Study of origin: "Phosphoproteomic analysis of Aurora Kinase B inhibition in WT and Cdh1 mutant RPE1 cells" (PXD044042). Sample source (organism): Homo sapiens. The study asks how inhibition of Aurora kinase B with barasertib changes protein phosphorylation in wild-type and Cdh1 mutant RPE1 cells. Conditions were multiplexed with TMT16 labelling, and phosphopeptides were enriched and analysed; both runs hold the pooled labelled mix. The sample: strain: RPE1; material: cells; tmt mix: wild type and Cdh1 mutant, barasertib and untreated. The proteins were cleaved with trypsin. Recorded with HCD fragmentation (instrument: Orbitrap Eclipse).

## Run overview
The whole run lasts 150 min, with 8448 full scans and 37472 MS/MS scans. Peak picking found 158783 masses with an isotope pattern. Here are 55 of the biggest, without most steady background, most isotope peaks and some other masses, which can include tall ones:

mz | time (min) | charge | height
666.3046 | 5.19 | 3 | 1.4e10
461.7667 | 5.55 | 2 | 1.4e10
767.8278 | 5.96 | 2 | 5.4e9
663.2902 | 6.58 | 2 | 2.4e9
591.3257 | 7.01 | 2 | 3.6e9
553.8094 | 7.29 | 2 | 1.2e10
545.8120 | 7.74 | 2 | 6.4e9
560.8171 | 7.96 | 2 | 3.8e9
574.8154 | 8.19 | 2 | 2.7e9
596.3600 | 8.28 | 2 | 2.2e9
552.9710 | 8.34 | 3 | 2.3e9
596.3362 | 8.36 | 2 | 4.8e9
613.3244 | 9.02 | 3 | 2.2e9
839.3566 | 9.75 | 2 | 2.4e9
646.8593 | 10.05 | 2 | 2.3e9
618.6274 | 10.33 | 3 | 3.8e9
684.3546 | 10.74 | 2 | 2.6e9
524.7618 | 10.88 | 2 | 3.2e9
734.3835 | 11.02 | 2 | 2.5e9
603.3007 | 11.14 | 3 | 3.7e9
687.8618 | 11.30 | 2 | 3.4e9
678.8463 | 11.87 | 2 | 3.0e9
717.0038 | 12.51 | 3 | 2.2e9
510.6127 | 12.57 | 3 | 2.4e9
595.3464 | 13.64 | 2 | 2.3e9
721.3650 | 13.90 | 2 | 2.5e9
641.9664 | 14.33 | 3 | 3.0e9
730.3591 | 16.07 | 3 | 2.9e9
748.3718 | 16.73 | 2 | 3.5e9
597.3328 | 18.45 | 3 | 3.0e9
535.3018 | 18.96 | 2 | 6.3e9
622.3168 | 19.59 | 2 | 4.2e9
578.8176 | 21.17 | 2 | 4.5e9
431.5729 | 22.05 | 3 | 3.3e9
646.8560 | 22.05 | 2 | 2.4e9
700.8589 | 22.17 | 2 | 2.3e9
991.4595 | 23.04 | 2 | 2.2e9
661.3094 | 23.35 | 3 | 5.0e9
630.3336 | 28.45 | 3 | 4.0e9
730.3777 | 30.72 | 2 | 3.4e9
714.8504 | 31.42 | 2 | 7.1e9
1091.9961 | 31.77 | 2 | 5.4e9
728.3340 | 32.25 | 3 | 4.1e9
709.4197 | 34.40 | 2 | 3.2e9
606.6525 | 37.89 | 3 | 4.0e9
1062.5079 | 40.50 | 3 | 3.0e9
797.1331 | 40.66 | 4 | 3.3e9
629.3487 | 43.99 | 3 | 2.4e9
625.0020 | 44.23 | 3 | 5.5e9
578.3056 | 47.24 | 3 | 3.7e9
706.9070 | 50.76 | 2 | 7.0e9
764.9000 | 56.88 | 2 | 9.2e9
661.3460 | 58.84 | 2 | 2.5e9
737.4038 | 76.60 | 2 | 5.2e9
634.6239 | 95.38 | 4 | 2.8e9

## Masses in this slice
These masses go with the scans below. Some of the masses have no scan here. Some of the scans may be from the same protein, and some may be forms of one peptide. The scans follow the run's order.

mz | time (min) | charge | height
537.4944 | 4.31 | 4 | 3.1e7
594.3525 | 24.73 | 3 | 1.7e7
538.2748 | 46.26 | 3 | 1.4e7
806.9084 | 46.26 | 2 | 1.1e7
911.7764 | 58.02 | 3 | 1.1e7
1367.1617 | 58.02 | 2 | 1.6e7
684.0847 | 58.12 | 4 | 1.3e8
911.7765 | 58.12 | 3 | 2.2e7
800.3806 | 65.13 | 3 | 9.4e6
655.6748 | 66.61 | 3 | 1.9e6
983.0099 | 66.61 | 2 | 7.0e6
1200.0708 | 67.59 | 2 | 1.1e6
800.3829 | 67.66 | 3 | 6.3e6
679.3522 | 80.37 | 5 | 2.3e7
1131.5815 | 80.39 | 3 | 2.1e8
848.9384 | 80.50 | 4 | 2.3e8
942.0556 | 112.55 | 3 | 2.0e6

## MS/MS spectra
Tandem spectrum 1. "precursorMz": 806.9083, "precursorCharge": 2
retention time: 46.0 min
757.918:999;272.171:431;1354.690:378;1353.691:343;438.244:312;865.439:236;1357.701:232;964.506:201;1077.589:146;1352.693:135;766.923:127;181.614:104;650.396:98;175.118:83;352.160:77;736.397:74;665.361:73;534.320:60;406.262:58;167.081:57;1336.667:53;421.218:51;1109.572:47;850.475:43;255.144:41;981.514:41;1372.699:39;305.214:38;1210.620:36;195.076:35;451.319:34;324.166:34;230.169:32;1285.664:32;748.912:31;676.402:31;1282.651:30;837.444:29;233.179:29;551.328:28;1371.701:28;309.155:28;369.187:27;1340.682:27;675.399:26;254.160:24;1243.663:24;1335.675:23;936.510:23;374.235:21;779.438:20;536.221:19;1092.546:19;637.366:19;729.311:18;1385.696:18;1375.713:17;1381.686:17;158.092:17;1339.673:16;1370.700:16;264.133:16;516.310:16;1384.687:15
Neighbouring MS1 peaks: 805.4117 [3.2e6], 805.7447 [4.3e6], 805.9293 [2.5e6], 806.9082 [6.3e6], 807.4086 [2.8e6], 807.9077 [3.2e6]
Sequences that fit: {"[TMTpro]-TQMAEVLPS[Phospho]PR": "very high"}
Protein: DNA topoisomerase 2-alpha (TOP2A, P11388)
Ion assignments: 158.092 y1-NH3; 175.118 y1; 254.160 y2-H2O; 255.144 y2-NH3; 272.171 y2; 305.214 whole tag; 406.262 b1; 438.244 y4-H3PO4; 516.310 b2-H2O; 534.320 b2; 536.221 y4; 551.328 y5-H3PO4; 637.366 a3; 650.396 y6-H3PO4; 665.361 b3; 736.397 b4; 757.918 precursor-H3PO4^2+; 779.438 y7-H3PO4; 837.444 a5; 850.475 y8-H3PO4; 865.439 b5; 936.510 a6; 964.506 b6; 981.514 y9-H3PO4; 1077.589 b7; 1109.572 y10-H3PO4; 1243.663 b9-H3PO4

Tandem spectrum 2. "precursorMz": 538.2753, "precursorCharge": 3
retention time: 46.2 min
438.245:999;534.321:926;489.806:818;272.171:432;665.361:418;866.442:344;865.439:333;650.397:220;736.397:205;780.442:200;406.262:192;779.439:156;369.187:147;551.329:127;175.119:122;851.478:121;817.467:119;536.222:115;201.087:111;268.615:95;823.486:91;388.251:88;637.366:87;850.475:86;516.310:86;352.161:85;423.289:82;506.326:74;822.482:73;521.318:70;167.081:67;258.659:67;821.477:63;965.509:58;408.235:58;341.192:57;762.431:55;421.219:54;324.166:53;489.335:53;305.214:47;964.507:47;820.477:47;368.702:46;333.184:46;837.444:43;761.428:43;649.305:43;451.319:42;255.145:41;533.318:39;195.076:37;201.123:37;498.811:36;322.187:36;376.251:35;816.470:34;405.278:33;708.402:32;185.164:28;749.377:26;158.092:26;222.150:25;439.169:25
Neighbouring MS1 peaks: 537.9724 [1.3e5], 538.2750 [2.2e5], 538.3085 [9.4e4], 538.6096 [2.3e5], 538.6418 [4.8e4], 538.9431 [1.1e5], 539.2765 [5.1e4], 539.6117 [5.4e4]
The same neutral mass as scan 1, in a different charge state and at about the same time. Recurring here: scan 1's b2, b3, b4, b5, b6, y1, y2 and y4.
Sequences that fit: {"[TMTpro]-TQMAEVLPS[Phospho]PR": "very high"}
Protein: DNA topoisomerase 2-alpha (TOP2A, P11388)
Ion assignments: 158.092 y1-NH3; 175.119 y1; 201.087 internal-AE; 255.145 y2-NH3; 268.615 y4^2+; 272.171 y2; 305.214 whole tag; 341.192 y3-H3PO4; 406.262 b1; 438.245 y4-H3PO4; 439.169 y3; 506.326 a2; 516.310 b2-H2O; 534.321 b2; 536.222 y4; 551.329 y5-H3PO4; 637.366 a3; 649.305 y5; 650.397 y6-H3PO4; 665.361 b3; 708.402 a4; 736.397 b4; 779.439 y7-H3PO4; 837.444 a5; 850.475 y8-H3PO4; 865.439 b5; 866.442 b5 isotope; 964.507 b6

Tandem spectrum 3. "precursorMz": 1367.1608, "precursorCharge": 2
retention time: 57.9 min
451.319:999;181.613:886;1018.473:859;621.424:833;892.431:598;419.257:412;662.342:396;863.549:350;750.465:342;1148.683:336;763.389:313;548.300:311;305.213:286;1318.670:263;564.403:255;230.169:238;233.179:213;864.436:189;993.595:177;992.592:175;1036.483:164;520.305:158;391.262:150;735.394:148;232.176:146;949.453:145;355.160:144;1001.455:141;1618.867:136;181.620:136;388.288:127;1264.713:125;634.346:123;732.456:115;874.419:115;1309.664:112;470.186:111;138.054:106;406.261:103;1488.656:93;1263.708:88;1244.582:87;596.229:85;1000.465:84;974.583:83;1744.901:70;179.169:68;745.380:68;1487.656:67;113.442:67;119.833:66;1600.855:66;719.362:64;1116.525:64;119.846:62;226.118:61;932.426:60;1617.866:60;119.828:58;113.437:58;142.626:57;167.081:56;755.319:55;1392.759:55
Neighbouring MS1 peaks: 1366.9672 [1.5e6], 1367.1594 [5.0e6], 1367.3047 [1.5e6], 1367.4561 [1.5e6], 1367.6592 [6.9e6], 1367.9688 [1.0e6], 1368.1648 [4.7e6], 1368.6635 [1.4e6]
Sequences that fit: {"[TMTpro]-NENTEGS[Phospho]PQEDGVELEGLK[TMTpro]": "very high"}
Protein: DNA topoisomerase 2-alpha (TOP2A, P11388)
Ion assignments: 226.118 internal-PQ; 305.213 whole tag; 355.160 internal-PQE; 391.262 a1; 419.257 b1; 451.319 y1; 470.186 internal-PQED; 520.305 a2; 548.300 b2; 564.403 y2; 621.424 y3; 634.346 a3; 662.342 b3; 732.456 y4-H2O; 735.394 a4; 745.380 b4-H2O; 750.465 y4; 763.389 b4; 863.549 y5; 864.436 a5; 874.419 b5-H2O; 892.431 b5; 932.426 b6-NH3; 949.453 b6; 974.583 y6-H2O; 992.592 y6; 993.595 y6 isotope; 1018.473 b7-H3PO4; 1036.483 y16^2+; 1148.683 y8; 1263.708 y9; 1264.713 y9 isotope; 1392.759 y10; 1487.656 b11-H3PO4; 1488.656 b11-H3PO4 isotope; 1617.866 y12

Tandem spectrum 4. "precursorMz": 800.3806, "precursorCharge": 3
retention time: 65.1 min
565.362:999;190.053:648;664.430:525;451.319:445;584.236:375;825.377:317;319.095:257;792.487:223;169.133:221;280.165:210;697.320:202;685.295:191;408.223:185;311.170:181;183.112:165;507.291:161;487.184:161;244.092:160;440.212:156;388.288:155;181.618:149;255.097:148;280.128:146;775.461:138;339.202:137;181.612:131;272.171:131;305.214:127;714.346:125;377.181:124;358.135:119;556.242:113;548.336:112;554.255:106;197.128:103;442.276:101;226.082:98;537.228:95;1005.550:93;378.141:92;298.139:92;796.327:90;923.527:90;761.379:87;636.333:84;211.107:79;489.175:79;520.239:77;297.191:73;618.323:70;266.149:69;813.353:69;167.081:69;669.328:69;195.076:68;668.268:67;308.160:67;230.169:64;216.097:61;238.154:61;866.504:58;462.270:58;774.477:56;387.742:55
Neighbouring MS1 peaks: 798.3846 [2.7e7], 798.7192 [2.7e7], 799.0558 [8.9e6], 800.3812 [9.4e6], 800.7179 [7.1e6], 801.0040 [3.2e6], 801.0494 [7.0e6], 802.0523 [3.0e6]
Sequences that fit: {"[Acetyl]-M[Oxidation]EVS[Phospho]PLQPVNENMQVNK[TMTpro]": "very high"}
Protein: DNA topoisomerase 2-alpha (TOP2A, P11388)
Ion assignments: 169.133 internal-PV-CO; 190.053 b1; 197.128 internal-PV; 216.097 internal-NE-CO; 226.082 internal-NE-H2O; 244.092 internal-NE; 255.097 b2-CH4SO; 305.214 whole tag; 311.170 internal-PVN; 319.095 b2; 339.202 internal-PLQ; 358.135 internal-NEN; 378.141 internal-S[Phospho]PL; 440.212 internal-PVNE; 451.319 y1; 462.270 y5^2+; 487.184 b4-H3PO4; 489.175 internal-NENM; 548.336 y2-NH3; 554.255 internal-PVNEN; 565.362 y2; 584.236 b5-H3PO4; 664.430 y3; 685.295 internal-PVNENM; 697.320 b6-H3PO4; 774.477 y4-H2O; 775.461 y4-NH3; 792.487 y4; 825.377 b7-H3PO4; 923.527 y5

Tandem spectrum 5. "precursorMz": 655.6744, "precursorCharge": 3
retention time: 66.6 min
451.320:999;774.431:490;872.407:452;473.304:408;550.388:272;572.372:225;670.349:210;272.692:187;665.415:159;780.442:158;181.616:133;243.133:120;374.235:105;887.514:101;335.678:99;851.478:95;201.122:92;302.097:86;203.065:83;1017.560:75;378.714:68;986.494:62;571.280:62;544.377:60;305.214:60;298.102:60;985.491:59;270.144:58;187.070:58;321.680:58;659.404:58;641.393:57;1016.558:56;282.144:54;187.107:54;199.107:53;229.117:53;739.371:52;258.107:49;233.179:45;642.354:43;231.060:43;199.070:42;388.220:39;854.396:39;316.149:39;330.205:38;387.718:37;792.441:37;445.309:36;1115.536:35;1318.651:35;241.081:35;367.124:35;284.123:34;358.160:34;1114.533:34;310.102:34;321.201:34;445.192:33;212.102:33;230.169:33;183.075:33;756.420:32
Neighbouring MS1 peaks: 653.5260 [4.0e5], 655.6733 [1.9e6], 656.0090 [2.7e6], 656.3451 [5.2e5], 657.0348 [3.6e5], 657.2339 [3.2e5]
Sequences that fit: {"[TMTpro]-S[Phospho]VVSDLEADDVK[TMTpro]": "very high"}
Protein: DNA topoisomerase 2-alpha (TOP2A, P11388)
Ion assignments: 187.070 internal-AD; 187.107 internal-VS; 201.122 internal-DL-CO; 203.065 internal-SD; 229.117 internal-DL; 231.060 internal-DD; 243.133 internal-LE; 302.097 internal-ADD; 305.214 whole tag; 316.149 internal-SDL; 358.160 internal-DLE; 445.192 internal-SDLE; 451.320 y1; 473.304 b2-H3PO4; 550.388 y2; 571.280 b2; 572.372 b3-H3PO4; 642.354 a3; 659.404 b4-H3PO4; 665.415 y3; 670.349 b3; 739.371 b4-H2O; 774.431 b5-H3PO4; 780.442 y4; 851.478 y5; 854.396 b5-H2O; 872.407 b5; 887.514 b6-H3PO4; 985.491 b6; 986.494 b6 isotope; 1016.558 b7-H3PO4; 1114.533 b7; 1115.536 b7 isotope

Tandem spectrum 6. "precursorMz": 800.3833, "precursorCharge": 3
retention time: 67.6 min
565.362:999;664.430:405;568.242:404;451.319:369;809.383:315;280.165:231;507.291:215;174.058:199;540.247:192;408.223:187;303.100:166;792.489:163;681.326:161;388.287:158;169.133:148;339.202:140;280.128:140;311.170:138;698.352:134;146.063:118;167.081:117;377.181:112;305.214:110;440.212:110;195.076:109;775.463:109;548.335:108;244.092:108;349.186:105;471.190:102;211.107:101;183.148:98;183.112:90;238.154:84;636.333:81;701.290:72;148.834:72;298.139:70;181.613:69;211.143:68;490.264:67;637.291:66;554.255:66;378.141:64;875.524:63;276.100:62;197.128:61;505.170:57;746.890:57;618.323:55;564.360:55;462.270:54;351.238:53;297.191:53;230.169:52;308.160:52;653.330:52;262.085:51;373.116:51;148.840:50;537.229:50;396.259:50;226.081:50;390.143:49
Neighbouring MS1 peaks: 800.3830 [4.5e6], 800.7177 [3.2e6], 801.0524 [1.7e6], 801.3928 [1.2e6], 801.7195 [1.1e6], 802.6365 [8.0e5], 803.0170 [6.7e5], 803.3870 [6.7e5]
The same precursor as scan 4, but 3 min later. A modification may sit on another residue here, which would move the fragments between the two sites. Shared peaks include that scan's y1, y2, y3 and y4.
Sequences that fit: {"[Acetyl]-MEVS[Phospho]PLQPVNENM[Oxidation]QVNK[TMTpro]": "very high"}
Protein: DNA topoisomerase 2-alpha (TOP2A, P11388)
Ion assignments: 146.063 a1; 169.133 internal-PV-CO; 174.058 b1; 183.148 internal-PL-CO; 197.128 internal-PV; 211.143 internal-PL; 226.081 internal-NE-H2O; 244.092 internal-NE; 262.085 internal-NM[Oxidation]; 276.100 internal-M[Oxidation]Q; 303.100 b2; 305.214 whole tag; 311.170 internal-PVN; 339.202 internal-PLQ; 378.141 internal-S[Phospho]PL; 390.143 internal-NM[Oxidation]Q; 440.212 internal-PVNE; 451.319 y1; 471.190 b4-H3PO4; 505.170 internal-NENM[Oxidation]; 548.335 y2-NH3; 554.255 internal-PVNEN; 565.362 y2; 568.242 b5-H3PO4; 664.430 y3; 681.326 b6-H3PO4; 701.290 internal-PVNENM[Oxidation]; 746.890 y10^2+; 775.463 y4-NH3; 792.489 y4; 809.383 b7-H3PO4; 875.524 y5-CH4SO

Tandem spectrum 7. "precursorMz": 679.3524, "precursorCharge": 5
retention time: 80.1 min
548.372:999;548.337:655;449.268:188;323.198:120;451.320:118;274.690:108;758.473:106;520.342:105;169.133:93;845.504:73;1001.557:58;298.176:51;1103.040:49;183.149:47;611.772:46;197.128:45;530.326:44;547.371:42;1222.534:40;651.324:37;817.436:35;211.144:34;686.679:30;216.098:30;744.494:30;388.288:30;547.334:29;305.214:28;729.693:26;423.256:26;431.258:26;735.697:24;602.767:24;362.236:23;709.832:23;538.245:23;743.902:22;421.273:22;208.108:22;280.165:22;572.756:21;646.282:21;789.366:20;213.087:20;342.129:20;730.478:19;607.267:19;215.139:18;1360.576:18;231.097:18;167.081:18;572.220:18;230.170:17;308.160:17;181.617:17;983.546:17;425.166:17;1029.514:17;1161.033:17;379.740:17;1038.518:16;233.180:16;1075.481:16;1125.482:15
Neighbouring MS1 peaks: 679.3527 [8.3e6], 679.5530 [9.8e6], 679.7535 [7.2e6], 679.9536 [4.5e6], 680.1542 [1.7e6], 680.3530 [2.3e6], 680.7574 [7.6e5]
Sequences that fit: {"[TMTpro]-GSVPLSSS[Phospho]PPATHFPDETEITNPVPK[TMTpro]": "moderate", "[TMTpro]-GSVPLSS[Phospho]SPPATHFPDETEITNPVPK[TMTpro]": "very low"}
The doubt is over which residue is modified.
Protein: DNA topoisomerase 2-alpha (TOP2A, P11388), if the peptide is right
Ion assignments for the first candidate: 169.133 internal-VP-CO; 183.149 internal-PL-CO; 197.128 internal-VP; 211.144 internal-PL; 213.087 internal-PD; 215.139 internal-IT; 216.098 internal-TN; 231.097 internal-ET; 274.690 y2^2+; 280.165 internal-PLS-H2O; 298.176 internal-PLS; 305.214 whole tag; 342.129 internal-PDE; 362.236 b1; 421.273 a2; 431.258 b2-H2O; 449.268 b2; 451.320 y1; 520.342 a3; 530.326 b3-H2O; 548.337 b3; 548.372 y2; 572.220 internal-PDETE; 651.324 internal-PPATHF; 730.478 a5; 744.494 y4; 758.473 b5; 845.504 b6; 1001.557 b8-H3PO4; 1161.033 b19^2+

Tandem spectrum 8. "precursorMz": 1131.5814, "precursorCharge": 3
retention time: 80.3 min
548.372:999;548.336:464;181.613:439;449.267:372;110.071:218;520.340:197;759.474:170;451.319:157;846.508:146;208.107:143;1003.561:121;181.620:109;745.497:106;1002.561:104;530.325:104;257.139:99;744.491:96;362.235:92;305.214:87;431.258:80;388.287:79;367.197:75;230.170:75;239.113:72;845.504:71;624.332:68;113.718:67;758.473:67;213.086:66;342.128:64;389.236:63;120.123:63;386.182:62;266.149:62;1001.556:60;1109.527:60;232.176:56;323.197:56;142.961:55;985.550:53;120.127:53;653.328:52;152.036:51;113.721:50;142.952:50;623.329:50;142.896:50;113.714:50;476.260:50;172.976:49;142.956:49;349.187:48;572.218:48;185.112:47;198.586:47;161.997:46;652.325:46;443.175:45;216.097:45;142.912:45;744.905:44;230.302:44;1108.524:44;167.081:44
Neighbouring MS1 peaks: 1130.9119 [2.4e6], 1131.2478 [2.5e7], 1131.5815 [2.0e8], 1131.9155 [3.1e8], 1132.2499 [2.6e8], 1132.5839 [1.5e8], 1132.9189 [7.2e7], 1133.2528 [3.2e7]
Sequences that fit: {"[TMTpro]-GSVPLSSS[Phospho]PPATHFPDETEITNPVPK[TMTpro]": "low", "[TMTpro]-GSVPLSS[Phospho]SPPATHFPDETEITNPVPK[TMTpro]": "very low", "[TMTpro]-GSVPLSSSPPATHFPDETEIT[Phospho]NPVPK[TMTpro]": "very low"}
The doubt is over which residue is modified.
Protein: DNA topoisomerase 2-alpha (TOP2A, P11388), if the peptide is right
Ion assignments for the first candidate: 110.071 imm H; 213.086 internal-PD; 216.097 internal-TN; 239.113 internal-TH; 266.149 internal-PPA; 305.214 whole tag; 342.128 internal-PDE; 362.235 b1; 367.197 internal-PPAT; 386.182 internal-THF; 431.258 b2-H2O; 443.175 internal-PDET; 449.267 b2; 451.319 y1; 520.340 a3; 530.325 b3-H2O; 548.336 b3; 548.372 y2; 572.218 internal-PDETE; 744.491 y4; 758.473 b5; 845.504 b6; 1001.556 b8-H3PO4

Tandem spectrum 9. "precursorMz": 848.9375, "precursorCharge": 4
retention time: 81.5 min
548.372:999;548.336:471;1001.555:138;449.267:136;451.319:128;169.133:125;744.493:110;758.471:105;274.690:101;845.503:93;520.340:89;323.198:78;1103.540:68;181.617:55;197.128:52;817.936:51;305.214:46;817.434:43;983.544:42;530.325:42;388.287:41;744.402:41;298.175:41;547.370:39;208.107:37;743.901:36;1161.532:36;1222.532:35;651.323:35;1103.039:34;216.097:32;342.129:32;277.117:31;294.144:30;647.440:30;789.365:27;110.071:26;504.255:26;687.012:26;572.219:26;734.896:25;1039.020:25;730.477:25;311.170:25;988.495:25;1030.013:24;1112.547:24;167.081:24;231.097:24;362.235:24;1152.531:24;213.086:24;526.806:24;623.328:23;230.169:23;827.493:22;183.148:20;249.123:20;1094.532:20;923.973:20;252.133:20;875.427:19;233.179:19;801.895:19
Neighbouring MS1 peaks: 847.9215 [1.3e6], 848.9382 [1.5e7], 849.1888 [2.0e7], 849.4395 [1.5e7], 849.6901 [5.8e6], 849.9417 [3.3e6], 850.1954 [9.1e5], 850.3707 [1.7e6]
Sequences that fit: {"[TMTpro]-GSVPLSSS[Phospho]PPATHFPDETEITNPVPK[TMTpro]": "moderate", "[TMTpro]-GSVPLSS[Phospho]SPPATHFPDETEITNPVPK[TMTpro]": "very low"}
The doubt is over which residue is modified.
Protein: DNA topoisomerase 2-alpha (TOP2A, P11388)
Ion assignments for the first candidate: 110.071 imm H; 169.133 internal-VP-CO; 197.128 internal-VP; 213.086 internal-PD; 216.097 internal-TN; 231.097 internal-ET; 274.690 y2^2+; 298.175 internal-PLS; 305.214 whole tag; 311.170 internal-NPV; 342.129 internal-PDE; 362.235 b1; 449.267 b2; 451.319 y1; 504.255 internal-PPATH; 520.340 a3; 530.325 b3-H2O; 548.336 b3; 548.372 y2; 572.219 internal-PDETE; 647.440 y3; 651.323 internal-PPATHF; 730.477 a5; 744.493 y4; 758.471 b5; 801.895 b13^2+; 827.493 b6-H2O; 845.503 b6; 875.427 b14^2+; 1001.555 b8-H3PO4

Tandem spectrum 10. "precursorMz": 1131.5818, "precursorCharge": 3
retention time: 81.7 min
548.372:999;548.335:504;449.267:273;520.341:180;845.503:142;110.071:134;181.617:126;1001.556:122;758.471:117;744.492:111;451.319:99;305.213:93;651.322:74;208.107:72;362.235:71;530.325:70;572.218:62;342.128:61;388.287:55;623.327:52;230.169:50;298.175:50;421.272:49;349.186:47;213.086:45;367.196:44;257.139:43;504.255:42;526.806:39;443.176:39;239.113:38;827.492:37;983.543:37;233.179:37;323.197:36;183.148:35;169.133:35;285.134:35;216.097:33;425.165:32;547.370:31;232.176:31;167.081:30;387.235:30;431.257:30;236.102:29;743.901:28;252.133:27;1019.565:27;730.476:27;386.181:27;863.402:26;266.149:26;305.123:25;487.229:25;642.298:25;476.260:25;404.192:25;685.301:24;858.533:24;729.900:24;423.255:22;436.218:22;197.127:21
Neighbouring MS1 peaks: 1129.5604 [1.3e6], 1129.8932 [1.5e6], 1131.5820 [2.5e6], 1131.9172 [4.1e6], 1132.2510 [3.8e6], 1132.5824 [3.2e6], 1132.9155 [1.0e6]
Sequences that fit: {"[TMTpro]-GSVPLSSSPPATHFPDETEIT[Phospho]NPVPK[TMTpro]": "low", "[TMTpro]-GSVPLSSSPPATHFPDET[Phospho]EITNPVPK[TMTpro]": "very low", "[TMTpro]-GSVPLSSSPPAT[Phospho]HFPDETEITNPVPK[TMTpro]": "very low", "[TMTpro]-GSVPLSSS[Phospho]PPATHFPDETEITNPVPK[TMTpro]": "very low"}
The doubt is over which residue is modified.
Protein: DNA topoisomerase 2-alpha (TOP2A, P11388)
Ion assignments for the first candidate: 110.071 imm H; 169.133 internal-VP-CO; 197.127 internal-VP; 213.086 internal-PD; 239.113 internal-TH; 257.139 internal-HF-CO; 266.149 internal-PPA; 285.134 internal-HF; 298.175 internal-PLS; 305.213 whole tag; 342.128 internal-PDE; 362.235 b1; 367.196 internal-PPAT; 386.181 internal-THF; 421.272 a2; 431.257 b2-H2O; 443.176 internal-PDET; 449.267 b2; 451.319 y1; 504.255 internal-PPATH; 520.341 a3; 530.325 b3-H2O; 548.335 b3; 548.372 y2; 572.218 internal-PDETE; 651.322 internal-PPATHF; 685.301 internal-PDETEI; 730.476 a5; 744.492 y4; 758.471 b5; 827.492 b6-H2O; 845.503 b6; 858.533 y5; 1001.556 b8-H2O; 1019.565 b8

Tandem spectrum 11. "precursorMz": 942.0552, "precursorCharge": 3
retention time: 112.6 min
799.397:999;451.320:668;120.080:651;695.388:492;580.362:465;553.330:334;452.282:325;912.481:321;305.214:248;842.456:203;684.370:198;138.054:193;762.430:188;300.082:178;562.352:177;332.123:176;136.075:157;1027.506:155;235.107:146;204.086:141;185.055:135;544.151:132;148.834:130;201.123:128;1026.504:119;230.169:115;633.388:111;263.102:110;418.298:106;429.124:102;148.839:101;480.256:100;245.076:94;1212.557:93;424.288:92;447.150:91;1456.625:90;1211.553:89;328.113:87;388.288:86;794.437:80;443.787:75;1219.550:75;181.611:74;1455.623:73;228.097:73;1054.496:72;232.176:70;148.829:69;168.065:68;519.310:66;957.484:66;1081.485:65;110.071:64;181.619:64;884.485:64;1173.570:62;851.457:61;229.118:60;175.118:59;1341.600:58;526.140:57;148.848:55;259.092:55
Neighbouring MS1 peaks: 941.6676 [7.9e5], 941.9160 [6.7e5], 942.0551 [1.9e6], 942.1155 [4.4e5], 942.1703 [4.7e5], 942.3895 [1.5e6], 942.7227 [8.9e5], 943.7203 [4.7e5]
Sequences that fit: {"[TMTpro]-FTMDLDS[Phospho]DEDFS[Phospho]DFDEK[TMTpro]": "very high"}
Protein: DNA topoisomerase 2-alpha (TOP2A, P11388)
Ion assignments: 120.080 imm F; 201.123 internal-DL-CO; 229.118 internal-DL; 235.107 internal-DF-CO; 245.076 internal-DE; 263.102 internal-DF; 305.214 whole tag; 424.288 a1; 451.320 y1; 452.282 b1; 553.330 b2; 562.352 y2-H2O; 580.362 y2; 684.370 b3; 695.388 y3; 799.397 b4; 842.456 y4; 884.485 a5; 912.481 b5; 957.484 y5; 1026.504 y6-H3PO4; 1027.506 b6; 1173.570 y7-H3PO4; 1211.553 b8-H3PO4; 1212.557 b8-H3PO4 isotope; 1455.623 b10-H3PO4; 1456.625 b10-H3PO4 isotope

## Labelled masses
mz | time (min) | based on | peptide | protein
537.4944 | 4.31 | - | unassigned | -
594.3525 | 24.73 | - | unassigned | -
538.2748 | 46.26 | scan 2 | [TMTpro]-TQMAEVLPS[Phospho]PR | TOP2A
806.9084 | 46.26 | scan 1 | [TMTpro]-TQMAEVLPS[Phospho]PR | TOP2A
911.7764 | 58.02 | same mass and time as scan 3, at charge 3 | [TMTpro]-NENTEGS[Phospho]PQEDGVELEGLK[TMTpro] | TOP2A
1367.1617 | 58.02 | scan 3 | [TMTpro]-NENTEGS[Phospho]PQEDGVELEGLK[TMTpro] | TOP2A
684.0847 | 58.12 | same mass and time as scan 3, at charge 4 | [TMTpro]-NENTEGS[Phospho]PQEDGVELEGLK[TMTpro] | TOP2A
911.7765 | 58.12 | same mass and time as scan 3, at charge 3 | [TMTpro]-NENTEGS[Phospho]PQEDGVELEGLK[TMTpro] | TOP2A
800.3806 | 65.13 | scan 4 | [Acetyl]-M[Oxidation]EVS[Phospho]PLQPVNENMQVNK[TMTpro] | TOP2A
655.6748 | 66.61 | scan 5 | [TMTpro]-S[Phospho]VVSDLEADDVK[TMTpro] | TOP2A
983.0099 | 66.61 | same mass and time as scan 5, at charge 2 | [TMTpro]-S[Phospho]VVSDLEADDVK[TMTpro] | TOP2A
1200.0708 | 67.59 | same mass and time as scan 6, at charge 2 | [Acetyl]-MEVS[Phospho]PLQPVNENM[Oxidation]QVNK[TMTpro] | TOP2A
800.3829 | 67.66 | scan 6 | [Acetyl]-MEVS[Phospho]PLQPVNENM[Oxidation]QVNK[TMTpro] | TOP2A
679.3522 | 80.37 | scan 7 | [TMTpro]-GSVPLSSS[Phospho]PPATHFPDETEITNPVPK[TMTpro] (uncertain) | TOP2A, if the peptide is right
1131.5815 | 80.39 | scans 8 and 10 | [TMTpro]-GSVPLSSS[Phospho]PPATHFPDETEITNPVPK[TMTpro] (uncertain) | TOP2A, if the peptide is right
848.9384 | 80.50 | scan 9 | [TMTpro]-GSVPLSSS[Phospho]PPATHFPDETEITNPVPK[TMTpro] (site uncertain) | TOP2A
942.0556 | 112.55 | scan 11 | [TMTpro]-FTMDLDS[Phospho]DEDFS[Phospho]DFDEK[TMTpro] | TOP2A

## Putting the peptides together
- Scans 1, 2, 3, 4, 5, 6, 9, 10 and 11: 6 peptides of DNA topoisomerase 2-alpha (TOP2A, P11388). These scans cover residues 1-17, 1205-1215, 1241-1259, 1326-1342 and 1374-1411 of its 1531 residues. Scans 7 and 8 may belong here too.